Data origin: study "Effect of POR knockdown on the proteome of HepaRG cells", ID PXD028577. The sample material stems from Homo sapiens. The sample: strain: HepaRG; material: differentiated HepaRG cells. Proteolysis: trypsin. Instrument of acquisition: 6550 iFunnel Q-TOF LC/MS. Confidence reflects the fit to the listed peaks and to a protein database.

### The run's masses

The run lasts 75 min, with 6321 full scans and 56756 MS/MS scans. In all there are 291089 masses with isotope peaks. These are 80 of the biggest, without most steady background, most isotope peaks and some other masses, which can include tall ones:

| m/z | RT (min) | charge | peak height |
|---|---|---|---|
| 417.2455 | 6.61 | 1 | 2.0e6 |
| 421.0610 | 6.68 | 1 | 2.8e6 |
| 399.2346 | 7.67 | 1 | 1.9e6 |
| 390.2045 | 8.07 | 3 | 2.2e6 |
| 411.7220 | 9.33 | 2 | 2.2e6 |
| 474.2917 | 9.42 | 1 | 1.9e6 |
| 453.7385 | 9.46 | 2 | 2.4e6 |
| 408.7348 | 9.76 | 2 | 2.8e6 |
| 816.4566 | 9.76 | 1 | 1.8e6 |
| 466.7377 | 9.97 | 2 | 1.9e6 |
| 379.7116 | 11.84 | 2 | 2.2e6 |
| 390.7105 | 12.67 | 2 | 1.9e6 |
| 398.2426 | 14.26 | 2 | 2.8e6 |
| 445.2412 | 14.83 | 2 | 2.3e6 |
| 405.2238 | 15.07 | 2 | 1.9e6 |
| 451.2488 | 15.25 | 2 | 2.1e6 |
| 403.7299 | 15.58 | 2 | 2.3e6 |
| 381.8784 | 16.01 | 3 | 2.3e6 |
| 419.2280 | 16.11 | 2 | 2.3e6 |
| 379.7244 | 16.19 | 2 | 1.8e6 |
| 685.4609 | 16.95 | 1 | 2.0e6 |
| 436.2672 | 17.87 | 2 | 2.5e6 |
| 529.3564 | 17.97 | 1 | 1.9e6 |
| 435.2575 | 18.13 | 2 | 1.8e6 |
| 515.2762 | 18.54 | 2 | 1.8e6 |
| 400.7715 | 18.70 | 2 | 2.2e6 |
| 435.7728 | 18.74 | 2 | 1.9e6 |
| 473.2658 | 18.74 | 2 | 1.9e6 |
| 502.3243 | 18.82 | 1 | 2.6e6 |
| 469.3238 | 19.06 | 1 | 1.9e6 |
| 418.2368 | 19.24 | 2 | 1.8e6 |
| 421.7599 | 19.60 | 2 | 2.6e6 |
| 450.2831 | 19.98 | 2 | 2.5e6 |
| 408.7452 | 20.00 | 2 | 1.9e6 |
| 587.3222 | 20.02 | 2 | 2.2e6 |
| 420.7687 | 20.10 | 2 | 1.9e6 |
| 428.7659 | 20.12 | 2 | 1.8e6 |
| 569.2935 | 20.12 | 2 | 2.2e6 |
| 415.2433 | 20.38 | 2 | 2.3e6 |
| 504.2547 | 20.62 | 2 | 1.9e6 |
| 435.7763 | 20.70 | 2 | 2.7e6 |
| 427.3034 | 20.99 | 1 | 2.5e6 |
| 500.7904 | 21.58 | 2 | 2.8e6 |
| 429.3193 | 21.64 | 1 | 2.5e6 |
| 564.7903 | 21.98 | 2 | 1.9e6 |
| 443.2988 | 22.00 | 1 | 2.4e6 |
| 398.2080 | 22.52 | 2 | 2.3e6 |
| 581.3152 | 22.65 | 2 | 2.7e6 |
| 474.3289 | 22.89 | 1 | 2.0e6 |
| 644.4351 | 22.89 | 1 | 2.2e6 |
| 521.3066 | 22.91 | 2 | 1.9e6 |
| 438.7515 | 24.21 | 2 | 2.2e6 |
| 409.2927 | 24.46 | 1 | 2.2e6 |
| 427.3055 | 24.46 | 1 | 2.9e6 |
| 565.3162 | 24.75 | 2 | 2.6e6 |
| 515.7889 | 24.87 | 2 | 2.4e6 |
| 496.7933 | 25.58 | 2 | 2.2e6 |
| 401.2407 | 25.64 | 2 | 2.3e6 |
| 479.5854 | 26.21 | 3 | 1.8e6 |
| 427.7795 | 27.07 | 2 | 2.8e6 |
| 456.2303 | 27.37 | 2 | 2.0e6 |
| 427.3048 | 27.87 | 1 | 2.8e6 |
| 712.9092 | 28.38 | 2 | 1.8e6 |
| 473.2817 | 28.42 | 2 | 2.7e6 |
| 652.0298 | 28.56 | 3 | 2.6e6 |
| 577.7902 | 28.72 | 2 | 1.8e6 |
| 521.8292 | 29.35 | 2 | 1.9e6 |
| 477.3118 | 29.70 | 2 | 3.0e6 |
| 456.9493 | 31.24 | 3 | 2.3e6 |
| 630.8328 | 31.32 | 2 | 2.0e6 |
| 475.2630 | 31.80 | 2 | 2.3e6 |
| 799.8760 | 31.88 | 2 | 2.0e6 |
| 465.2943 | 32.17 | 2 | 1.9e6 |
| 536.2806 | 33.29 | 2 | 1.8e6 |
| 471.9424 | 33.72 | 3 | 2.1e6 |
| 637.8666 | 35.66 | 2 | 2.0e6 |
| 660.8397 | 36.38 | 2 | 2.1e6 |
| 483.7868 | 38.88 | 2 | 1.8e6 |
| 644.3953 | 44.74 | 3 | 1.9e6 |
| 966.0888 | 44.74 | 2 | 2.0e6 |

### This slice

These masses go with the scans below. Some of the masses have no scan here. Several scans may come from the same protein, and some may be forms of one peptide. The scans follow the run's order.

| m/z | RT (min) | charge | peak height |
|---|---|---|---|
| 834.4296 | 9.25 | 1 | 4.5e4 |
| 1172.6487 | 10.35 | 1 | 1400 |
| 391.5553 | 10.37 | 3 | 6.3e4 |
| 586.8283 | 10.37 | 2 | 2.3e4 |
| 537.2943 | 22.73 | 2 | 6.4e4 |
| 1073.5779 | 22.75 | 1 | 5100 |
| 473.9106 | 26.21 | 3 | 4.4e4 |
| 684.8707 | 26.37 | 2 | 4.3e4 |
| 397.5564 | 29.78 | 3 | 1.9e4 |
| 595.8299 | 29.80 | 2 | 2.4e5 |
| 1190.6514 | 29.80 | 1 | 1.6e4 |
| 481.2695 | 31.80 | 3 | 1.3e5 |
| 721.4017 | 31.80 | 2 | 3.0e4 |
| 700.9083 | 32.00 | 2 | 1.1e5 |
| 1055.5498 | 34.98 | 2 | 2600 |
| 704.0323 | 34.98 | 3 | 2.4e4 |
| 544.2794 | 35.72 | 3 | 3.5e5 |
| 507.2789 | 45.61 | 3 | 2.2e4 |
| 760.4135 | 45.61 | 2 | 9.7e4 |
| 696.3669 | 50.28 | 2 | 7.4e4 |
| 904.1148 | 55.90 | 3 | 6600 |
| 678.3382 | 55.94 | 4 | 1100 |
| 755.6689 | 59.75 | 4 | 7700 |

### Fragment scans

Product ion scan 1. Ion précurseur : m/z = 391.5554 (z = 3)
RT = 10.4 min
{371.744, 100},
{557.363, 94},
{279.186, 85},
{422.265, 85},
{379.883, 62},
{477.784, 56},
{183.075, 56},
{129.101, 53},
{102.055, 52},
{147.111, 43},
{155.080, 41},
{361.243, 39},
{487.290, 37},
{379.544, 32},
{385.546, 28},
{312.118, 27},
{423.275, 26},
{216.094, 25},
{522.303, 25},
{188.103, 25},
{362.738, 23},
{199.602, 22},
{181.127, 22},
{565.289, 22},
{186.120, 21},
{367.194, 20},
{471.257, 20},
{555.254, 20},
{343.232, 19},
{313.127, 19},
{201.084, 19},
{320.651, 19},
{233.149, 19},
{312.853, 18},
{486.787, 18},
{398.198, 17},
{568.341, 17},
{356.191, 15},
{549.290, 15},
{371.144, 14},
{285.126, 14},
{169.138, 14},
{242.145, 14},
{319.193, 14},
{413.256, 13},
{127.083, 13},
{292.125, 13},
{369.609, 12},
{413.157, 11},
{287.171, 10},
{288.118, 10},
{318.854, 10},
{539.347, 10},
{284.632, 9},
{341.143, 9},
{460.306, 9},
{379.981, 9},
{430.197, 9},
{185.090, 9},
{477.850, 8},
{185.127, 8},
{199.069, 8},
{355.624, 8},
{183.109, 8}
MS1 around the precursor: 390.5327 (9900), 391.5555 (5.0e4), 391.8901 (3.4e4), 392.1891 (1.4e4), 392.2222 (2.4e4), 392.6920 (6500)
Marked peaks: 102.055: a1, 129.101: y1-18, 147.111: y1, 181.127: y3(2+), 183.075: b2-18, 201.084: b2, 279.186: y5(2+), 287.171: TGK internal, 288.118: ETG internal, 312.118: b3-18, 343.232: y6(2+), 361.243: y3, 362.738: y7-18(2+), 371.744: y7(2+), 385.546: parent-18(3+), 398.198: b8-17(2+), 413.157: b4-18, 413.256: y8-18(2+), 422.265: y8(2+), 460.306: y4, 477.784: y9-18(2+), 486.787: y9(2+), 522.303: y10(2+), 539.347: y5-18, 557.363: y5
Candidates:
  EAETGKPVTLK | 99%
Protein: Cytochrome P450 3A4 (CYP3A4, P08684) (or a close relative)

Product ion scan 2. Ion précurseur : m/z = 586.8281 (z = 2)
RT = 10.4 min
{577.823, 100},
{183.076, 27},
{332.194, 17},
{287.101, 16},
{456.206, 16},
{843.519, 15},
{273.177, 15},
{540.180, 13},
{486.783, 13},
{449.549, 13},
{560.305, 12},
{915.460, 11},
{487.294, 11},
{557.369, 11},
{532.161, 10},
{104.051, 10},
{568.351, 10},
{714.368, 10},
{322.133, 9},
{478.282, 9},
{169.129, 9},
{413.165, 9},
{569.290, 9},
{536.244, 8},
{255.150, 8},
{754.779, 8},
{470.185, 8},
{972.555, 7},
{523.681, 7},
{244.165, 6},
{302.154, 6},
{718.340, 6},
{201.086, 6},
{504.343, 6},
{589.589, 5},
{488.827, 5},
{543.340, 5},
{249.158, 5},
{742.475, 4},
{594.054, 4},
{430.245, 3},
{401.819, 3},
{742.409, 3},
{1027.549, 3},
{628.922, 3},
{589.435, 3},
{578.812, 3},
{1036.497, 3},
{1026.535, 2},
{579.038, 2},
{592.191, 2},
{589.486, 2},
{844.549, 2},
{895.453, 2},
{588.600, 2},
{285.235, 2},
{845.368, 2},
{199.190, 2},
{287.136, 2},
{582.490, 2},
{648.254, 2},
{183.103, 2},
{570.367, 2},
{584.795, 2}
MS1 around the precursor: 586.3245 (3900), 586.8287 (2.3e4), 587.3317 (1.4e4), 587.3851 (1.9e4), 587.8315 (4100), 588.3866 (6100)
Same neutral mass as scan 1, at another charge and at about the same time. Shared peaks include scan 1's b2, y5 and y9(2+).
Marked peaks: 183.076: b2-18, 201.086: b2, 413.165: b4-18, 470.185: b5-18, 478.282: y9-17(2+), 486.783: y9(2+), 557.369: y5, 577.823: parent-18(2+), 742.475: y7, 843.519: y8, 895.453: b9-18, 972.555: y9, 1026.535: b10
Candidates:
  EAETGKPVTLK | 99%
Protein: Cytochrome P450 3A4 (CYP3A4, P08684) (or a close relative)

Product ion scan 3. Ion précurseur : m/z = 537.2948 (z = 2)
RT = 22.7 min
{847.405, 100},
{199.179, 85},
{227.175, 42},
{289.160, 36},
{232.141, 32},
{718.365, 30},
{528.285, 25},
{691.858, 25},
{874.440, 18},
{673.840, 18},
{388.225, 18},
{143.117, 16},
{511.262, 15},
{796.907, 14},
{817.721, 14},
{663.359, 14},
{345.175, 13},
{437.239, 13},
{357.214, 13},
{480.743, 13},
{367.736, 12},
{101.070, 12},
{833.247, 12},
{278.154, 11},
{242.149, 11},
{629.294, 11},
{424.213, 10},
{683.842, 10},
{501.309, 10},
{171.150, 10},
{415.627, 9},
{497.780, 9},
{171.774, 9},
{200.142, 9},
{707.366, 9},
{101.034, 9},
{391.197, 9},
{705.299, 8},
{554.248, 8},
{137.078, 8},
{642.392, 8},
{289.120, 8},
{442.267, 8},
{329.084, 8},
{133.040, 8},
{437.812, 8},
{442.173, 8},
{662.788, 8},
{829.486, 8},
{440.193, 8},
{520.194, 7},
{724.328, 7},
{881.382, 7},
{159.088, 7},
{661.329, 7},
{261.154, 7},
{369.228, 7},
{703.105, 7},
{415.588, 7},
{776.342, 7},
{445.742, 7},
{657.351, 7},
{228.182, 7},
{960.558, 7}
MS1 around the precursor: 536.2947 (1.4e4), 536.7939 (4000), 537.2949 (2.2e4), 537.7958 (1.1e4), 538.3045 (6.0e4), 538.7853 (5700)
Marked peaks: 199.179: a2, 227.175: b2, 232.141: y2, 289.160: y3, 388.225: y4, 424.213: y8(2+), 480.743: y9(2+), 501.309: y5, 528.285: parent-18(2+), 718.365: y7, 847.405: y8
Candidates:
  LLEGC(+57.02)LVGGR | 99%
Protein: NADH dehydrogenase [ubiquinone] flavoprotein 1, mitochondrial (NDUFV1, P49821)

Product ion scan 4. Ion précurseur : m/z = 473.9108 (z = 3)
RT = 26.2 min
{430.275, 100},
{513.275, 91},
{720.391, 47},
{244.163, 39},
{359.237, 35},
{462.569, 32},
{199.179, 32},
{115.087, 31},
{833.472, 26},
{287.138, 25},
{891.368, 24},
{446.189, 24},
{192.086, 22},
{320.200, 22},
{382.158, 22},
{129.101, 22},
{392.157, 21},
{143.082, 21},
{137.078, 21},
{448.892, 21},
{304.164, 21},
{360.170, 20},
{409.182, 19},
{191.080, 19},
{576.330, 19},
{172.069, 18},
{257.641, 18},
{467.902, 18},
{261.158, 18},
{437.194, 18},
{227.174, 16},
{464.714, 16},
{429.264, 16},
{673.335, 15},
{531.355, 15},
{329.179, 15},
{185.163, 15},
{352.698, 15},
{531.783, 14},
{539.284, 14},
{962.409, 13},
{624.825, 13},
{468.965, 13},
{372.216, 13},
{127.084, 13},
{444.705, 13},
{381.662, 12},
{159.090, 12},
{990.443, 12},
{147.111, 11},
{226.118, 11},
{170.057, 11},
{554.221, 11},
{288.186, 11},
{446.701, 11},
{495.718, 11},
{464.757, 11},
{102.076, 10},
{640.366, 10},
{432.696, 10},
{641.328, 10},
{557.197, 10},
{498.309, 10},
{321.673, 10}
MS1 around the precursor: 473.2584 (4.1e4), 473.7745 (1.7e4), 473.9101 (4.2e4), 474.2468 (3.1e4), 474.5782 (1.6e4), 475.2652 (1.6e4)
Marked peaks: 159.090: imm W, 172.069: b2, 359.237: y3, 381.662: b7-18(2+), 382.158: b7-17(2+), 430.275: y4, 446.189: b8(2+), 467.902: parent-18(3+), 495.718: b9(2+), 531.783: y10(2+), 624.825: y11(2+), 640.366: y6, 673.335: y12-17(2+), 891.368: b8, 990.443: b9
Candidates:
  GNWGHLDQ(-17.03)VAALR | 30%
Protein: Liver carboxylesterase 1 (CES1, P23141), if the peptide is right

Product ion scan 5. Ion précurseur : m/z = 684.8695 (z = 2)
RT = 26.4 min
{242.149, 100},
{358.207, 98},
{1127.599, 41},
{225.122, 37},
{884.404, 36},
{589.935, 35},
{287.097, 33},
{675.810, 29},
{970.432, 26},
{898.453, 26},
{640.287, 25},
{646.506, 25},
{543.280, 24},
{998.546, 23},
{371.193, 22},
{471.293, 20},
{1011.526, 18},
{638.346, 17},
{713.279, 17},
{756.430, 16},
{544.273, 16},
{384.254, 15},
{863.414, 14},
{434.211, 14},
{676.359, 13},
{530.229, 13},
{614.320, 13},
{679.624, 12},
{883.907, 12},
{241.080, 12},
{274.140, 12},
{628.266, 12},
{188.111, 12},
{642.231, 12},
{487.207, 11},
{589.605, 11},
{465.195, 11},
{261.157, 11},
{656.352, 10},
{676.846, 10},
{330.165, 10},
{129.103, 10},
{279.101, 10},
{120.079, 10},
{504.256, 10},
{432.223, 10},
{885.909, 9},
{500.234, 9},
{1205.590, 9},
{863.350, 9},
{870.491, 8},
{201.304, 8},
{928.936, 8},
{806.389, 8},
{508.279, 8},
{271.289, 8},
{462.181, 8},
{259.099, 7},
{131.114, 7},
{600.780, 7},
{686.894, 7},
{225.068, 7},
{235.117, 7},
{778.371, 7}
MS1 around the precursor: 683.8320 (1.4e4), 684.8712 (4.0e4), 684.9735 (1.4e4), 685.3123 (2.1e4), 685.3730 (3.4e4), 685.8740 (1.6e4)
Marked peaks: 129.103: y1-18, 225.122: b2-17, 242.149: b2, 261.157: y2, 358.207: y3, 371.193: b3, 471.293: y4, 487.207: EEID internal, 500.234: b4, 676.359: parent-17(2+), 756.430: y7, 898.453: b8, 998.546: y9, 1011.526: b9, 1127.599: y10, 1205.590: b11-17
Candidates:
  LQEEIDAVLPNK | 99%
Protein: Cytochrome P450 3A4 (CYP3A4, P08684) (or a close relative)

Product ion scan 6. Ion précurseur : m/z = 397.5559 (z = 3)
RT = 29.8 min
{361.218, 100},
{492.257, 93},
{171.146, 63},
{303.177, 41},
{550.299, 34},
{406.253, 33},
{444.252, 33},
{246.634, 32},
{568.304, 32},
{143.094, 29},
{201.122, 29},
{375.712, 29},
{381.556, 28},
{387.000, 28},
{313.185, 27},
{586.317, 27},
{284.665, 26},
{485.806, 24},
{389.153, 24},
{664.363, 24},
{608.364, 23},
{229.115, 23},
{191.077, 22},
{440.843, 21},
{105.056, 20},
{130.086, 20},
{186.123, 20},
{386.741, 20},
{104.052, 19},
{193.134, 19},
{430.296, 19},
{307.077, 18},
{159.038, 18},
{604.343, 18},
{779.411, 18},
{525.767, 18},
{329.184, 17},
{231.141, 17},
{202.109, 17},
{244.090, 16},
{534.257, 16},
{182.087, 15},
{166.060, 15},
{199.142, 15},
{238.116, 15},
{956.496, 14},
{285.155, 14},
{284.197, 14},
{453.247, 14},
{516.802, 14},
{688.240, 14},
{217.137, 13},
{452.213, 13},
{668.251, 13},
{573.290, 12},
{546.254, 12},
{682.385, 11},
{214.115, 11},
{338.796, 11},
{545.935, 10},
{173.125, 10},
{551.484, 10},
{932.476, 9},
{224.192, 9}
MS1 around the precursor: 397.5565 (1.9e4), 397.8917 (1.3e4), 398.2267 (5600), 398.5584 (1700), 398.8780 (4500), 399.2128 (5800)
Marked peaks: 104.052: imm M, 171.146: a2, 199.142: b2, 238.116: y4-17(2+), 246.634: y4(2+), 303.177: y5(2+), 313.185: b3, 361.218: y3, 492.257: y4, 568.304: b6-18, 586.317: b6, 682.385: b7-17, 779.411: y7
Candidates:
  VVNVSSIMSVR | 99%
Protein: Carbonyl reductase [NADPH] 1 (CBR1, P16152)

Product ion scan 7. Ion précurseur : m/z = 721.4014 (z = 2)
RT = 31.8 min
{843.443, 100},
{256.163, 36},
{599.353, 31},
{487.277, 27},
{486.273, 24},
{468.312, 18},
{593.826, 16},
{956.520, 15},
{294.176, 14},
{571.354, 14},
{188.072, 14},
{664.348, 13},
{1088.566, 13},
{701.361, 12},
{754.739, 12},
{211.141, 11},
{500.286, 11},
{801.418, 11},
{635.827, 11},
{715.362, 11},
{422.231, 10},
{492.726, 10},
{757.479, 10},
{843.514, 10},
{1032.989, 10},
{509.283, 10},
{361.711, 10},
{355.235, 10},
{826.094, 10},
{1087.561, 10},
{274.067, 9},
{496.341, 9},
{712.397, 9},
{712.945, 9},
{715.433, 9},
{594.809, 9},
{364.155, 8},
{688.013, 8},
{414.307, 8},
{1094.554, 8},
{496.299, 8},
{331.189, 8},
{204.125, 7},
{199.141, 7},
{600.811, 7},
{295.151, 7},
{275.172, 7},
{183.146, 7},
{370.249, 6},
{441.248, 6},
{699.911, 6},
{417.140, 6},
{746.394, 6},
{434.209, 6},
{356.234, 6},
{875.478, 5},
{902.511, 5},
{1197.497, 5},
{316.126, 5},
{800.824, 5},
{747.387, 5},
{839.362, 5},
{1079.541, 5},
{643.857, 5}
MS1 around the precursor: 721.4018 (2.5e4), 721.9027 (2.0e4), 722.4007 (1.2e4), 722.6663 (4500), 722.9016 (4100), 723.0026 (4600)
Marked peaks: 256.163: b3, 295.151: y2-17, 355.235: b4, 422.231: y7(2+), 486.273: b5, 496.299: y4, 593.826: y10(2+), 599.353: b6, 712.397: parent-18(2+), 746.394: y6, 843.443: y7, 956.520: y8, 1087.561: y9, 1088.566: y9 M+1
Candidates:
  GVVVMIPSYALHR | 99%
Protein: Cytochrome P450 3A4 (CYP3A4, P08684)

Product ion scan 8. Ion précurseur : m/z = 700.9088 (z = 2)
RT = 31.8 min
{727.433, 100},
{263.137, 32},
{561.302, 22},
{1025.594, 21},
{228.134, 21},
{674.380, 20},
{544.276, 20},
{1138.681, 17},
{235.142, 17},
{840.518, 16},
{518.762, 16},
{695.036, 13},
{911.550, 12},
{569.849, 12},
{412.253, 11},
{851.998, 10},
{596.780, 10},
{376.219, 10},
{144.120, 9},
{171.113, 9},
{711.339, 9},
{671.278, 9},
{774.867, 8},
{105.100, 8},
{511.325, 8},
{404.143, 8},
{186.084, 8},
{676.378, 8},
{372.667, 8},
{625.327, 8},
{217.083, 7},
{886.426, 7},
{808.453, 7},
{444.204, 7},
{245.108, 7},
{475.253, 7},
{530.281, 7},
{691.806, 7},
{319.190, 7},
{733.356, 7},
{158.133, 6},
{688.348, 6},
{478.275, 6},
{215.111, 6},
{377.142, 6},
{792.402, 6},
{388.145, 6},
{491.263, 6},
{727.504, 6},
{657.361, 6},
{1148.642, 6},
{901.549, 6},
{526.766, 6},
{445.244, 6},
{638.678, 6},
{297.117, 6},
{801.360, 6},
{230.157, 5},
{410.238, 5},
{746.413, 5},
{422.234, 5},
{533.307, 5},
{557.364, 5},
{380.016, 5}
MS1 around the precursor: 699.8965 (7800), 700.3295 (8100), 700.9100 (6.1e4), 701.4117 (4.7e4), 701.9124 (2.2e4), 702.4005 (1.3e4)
Marked peaks: 228.134: IN internal, 235.142: a2, 263.137: b2, 376.219: b3, 412.253: y8-17(2+), 533.307: a5, 544.276: b5-17, 561.302: b5, 569.849: y11(2+), 657.361: b6-17, 674.380: b6, 727.433: y7, 840.518: y8, 911.550: y9, 1025.594: y10, 1138.681: y11
Candidates:
  YVINAIPPTLTAK | 90%
Protein: Amine oxidase [flavin-containing] A (MAOA, P21397)

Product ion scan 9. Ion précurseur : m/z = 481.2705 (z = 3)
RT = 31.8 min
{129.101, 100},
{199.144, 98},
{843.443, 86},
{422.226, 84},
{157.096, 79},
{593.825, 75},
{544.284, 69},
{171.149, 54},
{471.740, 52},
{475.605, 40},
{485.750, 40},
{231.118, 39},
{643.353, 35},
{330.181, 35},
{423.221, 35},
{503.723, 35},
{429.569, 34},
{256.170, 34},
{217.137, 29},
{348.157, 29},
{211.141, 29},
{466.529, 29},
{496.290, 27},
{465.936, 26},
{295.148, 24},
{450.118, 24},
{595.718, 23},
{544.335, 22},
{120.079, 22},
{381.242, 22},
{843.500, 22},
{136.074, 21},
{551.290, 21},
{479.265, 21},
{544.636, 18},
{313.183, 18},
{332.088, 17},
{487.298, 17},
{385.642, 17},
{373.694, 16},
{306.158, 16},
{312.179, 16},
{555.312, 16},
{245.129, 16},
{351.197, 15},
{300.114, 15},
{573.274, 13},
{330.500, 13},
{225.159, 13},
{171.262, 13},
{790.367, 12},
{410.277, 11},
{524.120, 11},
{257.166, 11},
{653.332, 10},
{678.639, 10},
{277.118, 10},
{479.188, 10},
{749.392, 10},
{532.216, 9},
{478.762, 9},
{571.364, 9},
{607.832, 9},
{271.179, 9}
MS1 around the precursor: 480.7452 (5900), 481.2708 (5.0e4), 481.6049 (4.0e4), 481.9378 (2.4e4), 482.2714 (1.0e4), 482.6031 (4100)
Same neutral mass as scan 7, at another charge and at about the same time. The peaks in common include scan 7's b3, y4, y7, y7(2+) and y10(2+).
Marked peaks: 129.101: a2, 136.074: imm Y, 157.096: b2, 171.149: VV-28 internal, 199.144: VV internal, 211.141: IP internal, 217.137: MI-28 internal, 245.129: MI internal, 256.170: b3, 295.148: y2-17, 312.179: y2, 330.181: y5(2+), 373.694: y6(2+), 422.226: y7(2+), 475.605: parent-17(3+), 478.762: y8(2+), 479.265: y4-17, 496.290: y4, 544.284: y9(2+), 593.825: y10(2+), 643.353: y11(2+), 843.443: y7
Candidates:
  GVVVMIPSYALHR | 99%
Protein: Cytochrome P450 3A4 (CYP3A4, P08684)

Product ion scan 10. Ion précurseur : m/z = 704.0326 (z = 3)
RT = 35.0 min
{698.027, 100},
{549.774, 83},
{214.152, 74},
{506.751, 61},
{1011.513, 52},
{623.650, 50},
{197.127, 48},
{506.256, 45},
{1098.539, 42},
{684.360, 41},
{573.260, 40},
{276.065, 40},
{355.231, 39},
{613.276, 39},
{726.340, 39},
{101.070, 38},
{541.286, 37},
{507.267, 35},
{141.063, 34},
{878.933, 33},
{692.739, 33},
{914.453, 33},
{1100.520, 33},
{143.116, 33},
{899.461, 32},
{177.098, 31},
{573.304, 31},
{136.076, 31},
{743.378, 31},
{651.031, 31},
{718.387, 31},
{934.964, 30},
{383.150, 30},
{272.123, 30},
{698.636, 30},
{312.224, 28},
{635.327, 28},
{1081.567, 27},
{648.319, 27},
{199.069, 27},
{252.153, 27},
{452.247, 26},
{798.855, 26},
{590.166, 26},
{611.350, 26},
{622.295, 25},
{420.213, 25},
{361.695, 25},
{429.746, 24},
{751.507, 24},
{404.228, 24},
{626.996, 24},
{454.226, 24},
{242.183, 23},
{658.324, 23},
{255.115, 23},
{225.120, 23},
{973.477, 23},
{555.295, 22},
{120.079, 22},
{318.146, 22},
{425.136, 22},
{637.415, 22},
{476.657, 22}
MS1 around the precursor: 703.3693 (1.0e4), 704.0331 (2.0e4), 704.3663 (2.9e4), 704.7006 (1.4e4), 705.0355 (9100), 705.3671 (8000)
Marked peaks: 101.070: a1, 214.152: a2, 225.120: b2-17, 272.123: SPS internal, 355.231: b3, 361.695: y6-18(2+), 506.256: y9(2+), 549.774: y10(2+), 611.350: y5, 623.650: y17(3+), 684.360: y13(2+), 698.027: parent-18(3+), 726.340: b6-17, 743.378: b6, 899.461: b8, 914.453: y8, 934.964: y17(2+), 973.477: b18-18(2+), 1011.513: y9, 1081.567: b10-18, 1098.539: y10
Candidates:
  QLLC(+57.02)DLVGISPSSEHDVLK | 90%
Protein: Alpha-aminoadipic semialdehyde synthase, mitochondrial (AASS, Q9UDR5)

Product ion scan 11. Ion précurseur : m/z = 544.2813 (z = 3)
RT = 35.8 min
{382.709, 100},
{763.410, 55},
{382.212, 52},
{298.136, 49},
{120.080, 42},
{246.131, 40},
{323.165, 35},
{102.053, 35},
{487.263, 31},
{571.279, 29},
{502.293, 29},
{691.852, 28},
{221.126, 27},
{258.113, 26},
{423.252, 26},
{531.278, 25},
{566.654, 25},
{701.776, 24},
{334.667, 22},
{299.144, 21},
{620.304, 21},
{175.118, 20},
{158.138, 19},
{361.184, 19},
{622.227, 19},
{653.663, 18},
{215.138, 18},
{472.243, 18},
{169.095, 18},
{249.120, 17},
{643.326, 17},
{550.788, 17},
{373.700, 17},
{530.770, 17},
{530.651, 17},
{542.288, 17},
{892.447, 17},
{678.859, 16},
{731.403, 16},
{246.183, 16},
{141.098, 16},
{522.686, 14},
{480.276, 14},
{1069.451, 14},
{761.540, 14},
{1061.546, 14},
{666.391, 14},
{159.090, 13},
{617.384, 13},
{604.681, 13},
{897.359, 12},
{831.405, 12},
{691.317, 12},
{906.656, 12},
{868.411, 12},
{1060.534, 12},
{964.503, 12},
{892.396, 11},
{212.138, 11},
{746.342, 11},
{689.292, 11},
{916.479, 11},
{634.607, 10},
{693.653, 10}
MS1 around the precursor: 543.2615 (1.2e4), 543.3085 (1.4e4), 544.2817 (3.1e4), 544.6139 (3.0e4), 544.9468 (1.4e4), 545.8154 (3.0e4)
Marked peaks: 102.053: imm E, 120.080: imm F, 159.090: imm W, 221.126: a2, 249.120: b2, 298.136: PAE internal, 323.165: PPQ internal, 480.276: y4, 530.770: y9(2+), 571.279: b5, 643.326: y11(2+), 691.852: y12(2+), 763.410: y6, 868.411: b8, 892.447: y7, 1060.534: y9, 1061.546: y9 M+1
Candidates:
  FTPPQPAEPWSFVK | 99%
Protein: Liver carboxylesterase 1 (CES1, P23141)

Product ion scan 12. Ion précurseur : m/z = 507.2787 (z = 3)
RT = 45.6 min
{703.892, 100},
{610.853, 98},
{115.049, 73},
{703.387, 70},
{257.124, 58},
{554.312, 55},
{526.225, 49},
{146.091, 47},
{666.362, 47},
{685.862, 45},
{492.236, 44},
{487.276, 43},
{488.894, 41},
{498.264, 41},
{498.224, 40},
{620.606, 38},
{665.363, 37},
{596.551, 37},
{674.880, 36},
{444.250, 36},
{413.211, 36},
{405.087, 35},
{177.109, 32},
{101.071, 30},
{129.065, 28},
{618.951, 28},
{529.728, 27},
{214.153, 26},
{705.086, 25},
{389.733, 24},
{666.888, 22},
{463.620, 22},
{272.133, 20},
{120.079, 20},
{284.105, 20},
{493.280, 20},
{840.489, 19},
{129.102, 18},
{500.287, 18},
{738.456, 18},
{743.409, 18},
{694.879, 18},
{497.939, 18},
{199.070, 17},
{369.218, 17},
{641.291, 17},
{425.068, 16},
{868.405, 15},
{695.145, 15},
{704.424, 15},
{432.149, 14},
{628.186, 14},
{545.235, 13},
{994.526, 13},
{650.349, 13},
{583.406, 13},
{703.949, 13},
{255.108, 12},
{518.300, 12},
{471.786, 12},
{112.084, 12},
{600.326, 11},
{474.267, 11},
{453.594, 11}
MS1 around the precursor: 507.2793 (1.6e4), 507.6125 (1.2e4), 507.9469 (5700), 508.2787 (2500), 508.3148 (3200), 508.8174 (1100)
Marked peaks: 101.071: imm Q, 115.049: b1, 120.079: imm F, 129.102: y1-18, 272.133: a3, 389.733: y6(2+), 413.211: b4, 500.287: y4-18, 518.300: y4, 554.312: y9(2+), 610.853: y10(2+), 665.363: y5, 666.362: y11-17(2+), 674.880: y11(2+), 694.879: y12-17(2+), 703.387: y12(2+), 703.892: y12(2+) M+1, 994.526: y8
Candidates:
  (+43.01)-AGQLLSELFTNRK | 45%
  (+43.01)-AGQLISELFTNRK | 45%
These differ only by I and L, which have the same mass.
Protein: Liver carboxylesterase 1 (CES1, P23141) (or a close relative)

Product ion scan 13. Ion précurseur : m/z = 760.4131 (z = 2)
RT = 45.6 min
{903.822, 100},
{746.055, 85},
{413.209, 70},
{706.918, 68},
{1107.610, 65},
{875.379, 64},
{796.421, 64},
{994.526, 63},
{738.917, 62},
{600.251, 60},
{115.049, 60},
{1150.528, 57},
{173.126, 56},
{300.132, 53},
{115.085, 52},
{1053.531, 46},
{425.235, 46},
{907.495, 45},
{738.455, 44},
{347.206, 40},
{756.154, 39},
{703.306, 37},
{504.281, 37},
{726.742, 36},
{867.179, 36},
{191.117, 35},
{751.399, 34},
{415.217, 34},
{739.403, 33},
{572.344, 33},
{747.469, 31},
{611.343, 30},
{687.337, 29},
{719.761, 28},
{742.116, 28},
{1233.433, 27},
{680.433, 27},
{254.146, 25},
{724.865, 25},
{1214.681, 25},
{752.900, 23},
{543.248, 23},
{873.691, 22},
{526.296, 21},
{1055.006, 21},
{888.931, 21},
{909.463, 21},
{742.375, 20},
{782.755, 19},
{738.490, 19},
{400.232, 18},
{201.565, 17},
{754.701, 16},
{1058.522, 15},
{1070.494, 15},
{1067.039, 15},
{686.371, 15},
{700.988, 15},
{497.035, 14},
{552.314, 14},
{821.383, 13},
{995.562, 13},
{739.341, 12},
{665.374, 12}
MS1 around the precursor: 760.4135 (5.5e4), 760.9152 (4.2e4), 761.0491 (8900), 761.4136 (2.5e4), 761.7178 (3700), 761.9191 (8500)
Marked peaks: 115.049: b1, 300.132: b3, 400.232: y3-17, 413.209: b4, 526.296: b5, 665.374: y5, 742.375: b7, 751.399: parent-18(2+), 907.495: y7, 994.526: y8, 1107.610: y9
Candidates:
  (+43.01)-AGQLLSELFTNRK | 35%
  (+43.01)-AGQLISELFTNRK | 35%
These differ only by I and L, which have the same mass.
Protein: Liver carboxylesterase 1 (CES1, P23141) (or a close relative), if the peptide is right

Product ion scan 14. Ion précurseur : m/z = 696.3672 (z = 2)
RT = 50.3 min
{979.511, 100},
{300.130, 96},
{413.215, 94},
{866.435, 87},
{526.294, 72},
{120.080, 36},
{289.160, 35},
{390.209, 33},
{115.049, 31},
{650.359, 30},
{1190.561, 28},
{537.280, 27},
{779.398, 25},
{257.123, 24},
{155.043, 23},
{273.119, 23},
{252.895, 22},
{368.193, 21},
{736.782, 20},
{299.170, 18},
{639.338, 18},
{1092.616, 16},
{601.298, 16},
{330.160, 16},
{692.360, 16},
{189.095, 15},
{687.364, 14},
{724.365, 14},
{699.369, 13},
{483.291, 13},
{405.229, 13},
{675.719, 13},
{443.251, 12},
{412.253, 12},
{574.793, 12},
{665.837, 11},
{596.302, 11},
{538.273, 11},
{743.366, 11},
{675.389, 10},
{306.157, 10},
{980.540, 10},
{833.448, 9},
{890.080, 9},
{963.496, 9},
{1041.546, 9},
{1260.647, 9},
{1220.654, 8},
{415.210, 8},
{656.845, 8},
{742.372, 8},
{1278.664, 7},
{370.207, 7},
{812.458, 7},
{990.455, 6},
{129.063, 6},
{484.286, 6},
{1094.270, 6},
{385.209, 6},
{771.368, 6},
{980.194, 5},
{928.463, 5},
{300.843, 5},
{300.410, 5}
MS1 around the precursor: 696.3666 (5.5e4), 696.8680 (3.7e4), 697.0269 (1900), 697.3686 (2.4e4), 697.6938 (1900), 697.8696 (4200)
Marked peaks: 115.049: b1, 120.080: imm F, 289.160: y2, 299.170: GQL internal, 300.130: b3, 390.209: y3, 412.253: GQLL internal, 413.215: b4, 443.251: LLSE internal, 526.294: b5, 537.280: y4, 596.302: b6-17, 639.338: y11(2+), 650.359: y5, 687.364: parent-18(2+), 724.365: b7-18, 742.372: b7, 779.398: y6, 866.435: y7, 979.511: y8, 1092.616: y9, 1220.654: y10, 1260.647: y11-17
Candidates:
  (+43.01)-AGQLLSELFTNR | 45%
  (+43.01)-AGQLISELFTNR | 45%
These differ only by I and L, which have the same mass.
Protein: Liver carboxylesterase 1 (CES1, P23141) (or a close relative)

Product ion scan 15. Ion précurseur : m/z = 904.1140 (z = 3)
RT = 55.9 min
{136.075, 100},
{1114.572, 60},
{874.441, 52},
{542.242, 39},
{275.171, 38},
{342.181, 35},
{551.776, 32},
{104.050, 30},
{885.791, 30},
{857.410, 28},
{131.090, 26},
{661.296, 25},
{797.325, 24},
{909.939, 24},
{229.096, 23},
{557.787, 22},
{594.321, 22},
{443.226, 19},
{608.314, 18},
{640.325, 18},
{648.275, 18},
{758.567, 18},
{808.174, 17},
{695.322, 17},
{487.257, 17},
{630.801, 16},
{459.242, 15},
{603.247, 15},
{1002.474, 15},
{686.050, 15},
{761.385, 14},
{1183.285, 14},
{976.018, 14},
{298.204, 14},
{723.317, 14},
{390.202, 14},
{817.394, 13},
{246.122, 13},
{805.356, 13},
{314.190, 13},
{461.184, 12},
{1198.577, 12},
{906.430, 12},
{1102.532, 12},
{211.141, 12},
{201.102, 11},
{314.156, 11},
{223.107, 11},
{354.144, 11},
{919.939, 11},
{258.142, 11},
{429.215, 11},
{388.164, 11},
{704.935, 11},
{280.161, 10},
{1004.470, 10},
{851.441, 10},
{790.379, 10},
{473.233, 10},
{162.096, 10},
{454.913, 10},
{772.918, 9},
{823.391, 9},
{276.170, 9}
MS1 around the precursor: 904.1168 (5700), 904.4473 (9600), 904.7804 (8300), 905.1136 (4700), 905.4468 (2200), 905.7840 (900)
Marked peaks: 104.050: imm M, 136.075: imm Y, 258.142: y2-17, 275.171: y2, 342.181: IPM internal, 390.202: y3, 557.787: y10(2+), 630.801: y11-17(2+), 648.275: b5, 723.317: PMLMSY internal, 817.394: y7, 857.410: b7-17, 874.441: b7, 909.939: y16-18(2+), 1102.532: b9, 1114.572: y10
Candidates:
  QEFGWLIPMLMSYPLSEGQLDQK | 90%
Protein: a variant or close relative of Liver carboxylesterase 1 (CES1, P23141)

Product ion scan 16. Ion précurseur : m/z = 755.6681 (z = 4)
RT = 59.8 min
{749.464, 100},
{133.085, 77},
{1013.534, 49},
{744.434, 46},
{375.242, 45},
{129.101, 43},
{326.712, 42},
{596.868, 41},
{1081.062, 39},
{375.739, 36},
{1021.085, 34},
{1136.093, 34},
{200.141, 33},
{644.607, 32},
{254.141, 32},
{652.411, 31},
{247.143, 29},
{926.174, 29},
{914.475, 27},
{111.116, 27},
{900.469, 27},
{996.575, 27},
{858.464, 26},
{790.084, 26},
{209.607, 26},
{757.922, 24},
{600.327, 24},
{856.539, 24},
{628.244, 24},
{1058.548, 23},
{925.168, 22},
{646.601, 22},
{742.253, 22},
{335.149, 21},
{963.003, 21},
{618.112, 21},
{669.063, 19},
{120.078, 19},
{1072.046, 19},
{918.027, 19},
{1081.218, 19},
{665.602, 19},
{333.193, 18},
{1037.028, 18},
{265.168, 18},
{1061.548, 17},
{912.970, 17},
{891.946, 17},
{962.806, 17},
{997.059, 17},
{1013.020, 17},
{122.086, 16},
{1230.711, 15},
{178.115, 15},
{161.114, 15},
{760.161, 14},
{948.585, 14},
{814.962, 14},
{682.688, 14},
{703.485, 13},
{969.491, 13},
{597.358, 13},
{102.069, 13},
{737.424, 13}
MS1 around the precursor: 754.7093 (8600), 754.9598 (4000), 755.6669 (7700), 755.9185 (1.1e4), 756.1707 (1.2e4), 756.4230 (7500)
Marked peaks: nothing assigned
Candidates: no reliable match

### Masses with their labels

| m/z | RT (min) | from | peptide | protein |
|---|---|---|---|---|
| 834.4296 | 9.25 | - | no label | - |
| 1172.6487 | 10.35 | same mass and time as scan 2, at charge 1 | EAETGKPVTLK | CYP3A4 (or a close relative) |
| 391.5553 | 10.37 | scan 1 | EAETGKPVTLK | CYP3A4 (or a close relative) |
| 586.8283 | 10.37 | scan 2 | EAETGKPVTLK | CYP3A4 (or a close relative) |
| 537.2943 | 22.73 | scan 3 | LLEGC(+57.02)LVGGR | NDUFV1 |
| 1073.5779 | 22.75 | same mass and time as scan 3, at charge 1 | LLEGC(+57.02)LVGGR | NDUFV1 |
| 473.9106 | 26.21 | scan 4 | GNWGHLDQ(-17.03)VAALR (only a guess) | CES1, if the peptide is right |
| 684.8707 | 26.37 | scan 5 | LQEEIDAVLPNK | CYP3A4 (or a close relative) |
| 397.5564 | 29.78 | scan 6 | VVNVSSIMSVR | CBR1 |
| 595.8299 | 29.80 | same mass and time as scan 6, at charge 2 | VVNVSSIMSVR | CBR1 |
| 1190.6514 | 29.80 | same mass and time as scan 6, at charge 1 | VVNVSSIMSVR | CBR1 |
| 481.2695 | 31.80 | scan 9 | GVVVMIPSYALHR | CYP3A4 |
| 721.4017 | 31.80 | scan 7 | GVVVMIPSYALHR | CYP3A4 |
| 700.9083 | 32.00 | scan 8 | YVINAIPPTLTAK | MAOA |
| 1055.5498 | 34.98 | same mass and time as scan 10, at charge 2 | QLLC(+57.02)DLVGISPSSEHDVLK | AASS |
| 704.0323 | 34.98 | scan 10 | QLLC(+57.02)DLVGISPSSEHDVLK | AASS |
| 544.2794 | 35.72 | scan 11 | FTPPQPAEPWSFVK | CES1 |
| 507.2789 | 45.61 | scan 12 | (+43.01)-AGQLLSELFTNRK (I or L uncertain) | CES1 (or a close relative) |
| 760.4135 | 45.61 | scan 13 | (+43.01)-AGQLLSELFTNRK (only a guess) | CES1 (or a close relative), if the peptide is right |
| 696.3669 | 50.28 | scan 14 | (+43.01)-AGQLLSELFTNR (I or L uncertain) | CES1 (or a close relative) |
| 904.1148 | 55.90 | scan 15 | QEFGWLIPMLMSYPLSEGQLDQK | a variant or close relative of CES1 |
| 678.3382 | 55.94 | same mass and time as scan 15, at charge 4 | QEFGWLIPMLMSYPLSEGQLDQK | a variant or close relative of CES1 |
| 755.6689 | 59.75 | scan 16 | no label | - |

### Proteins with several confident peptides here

- Scans 1, 2, 5, 7 and 9: 3 peptides of Cytochrome P450 3A4 (CYP3A4, P08684). These scans cover residues 163-173, 331-342 and 391-403 of its 503 residues. 2 of the peptides could also come from a close relative.
- Scans 11, 12, 14 and 15: 4 peptides of Liver carboxylesterase 1 (CES1, P23141) or of its close relatives. Scans 4 and 13 may belong here too.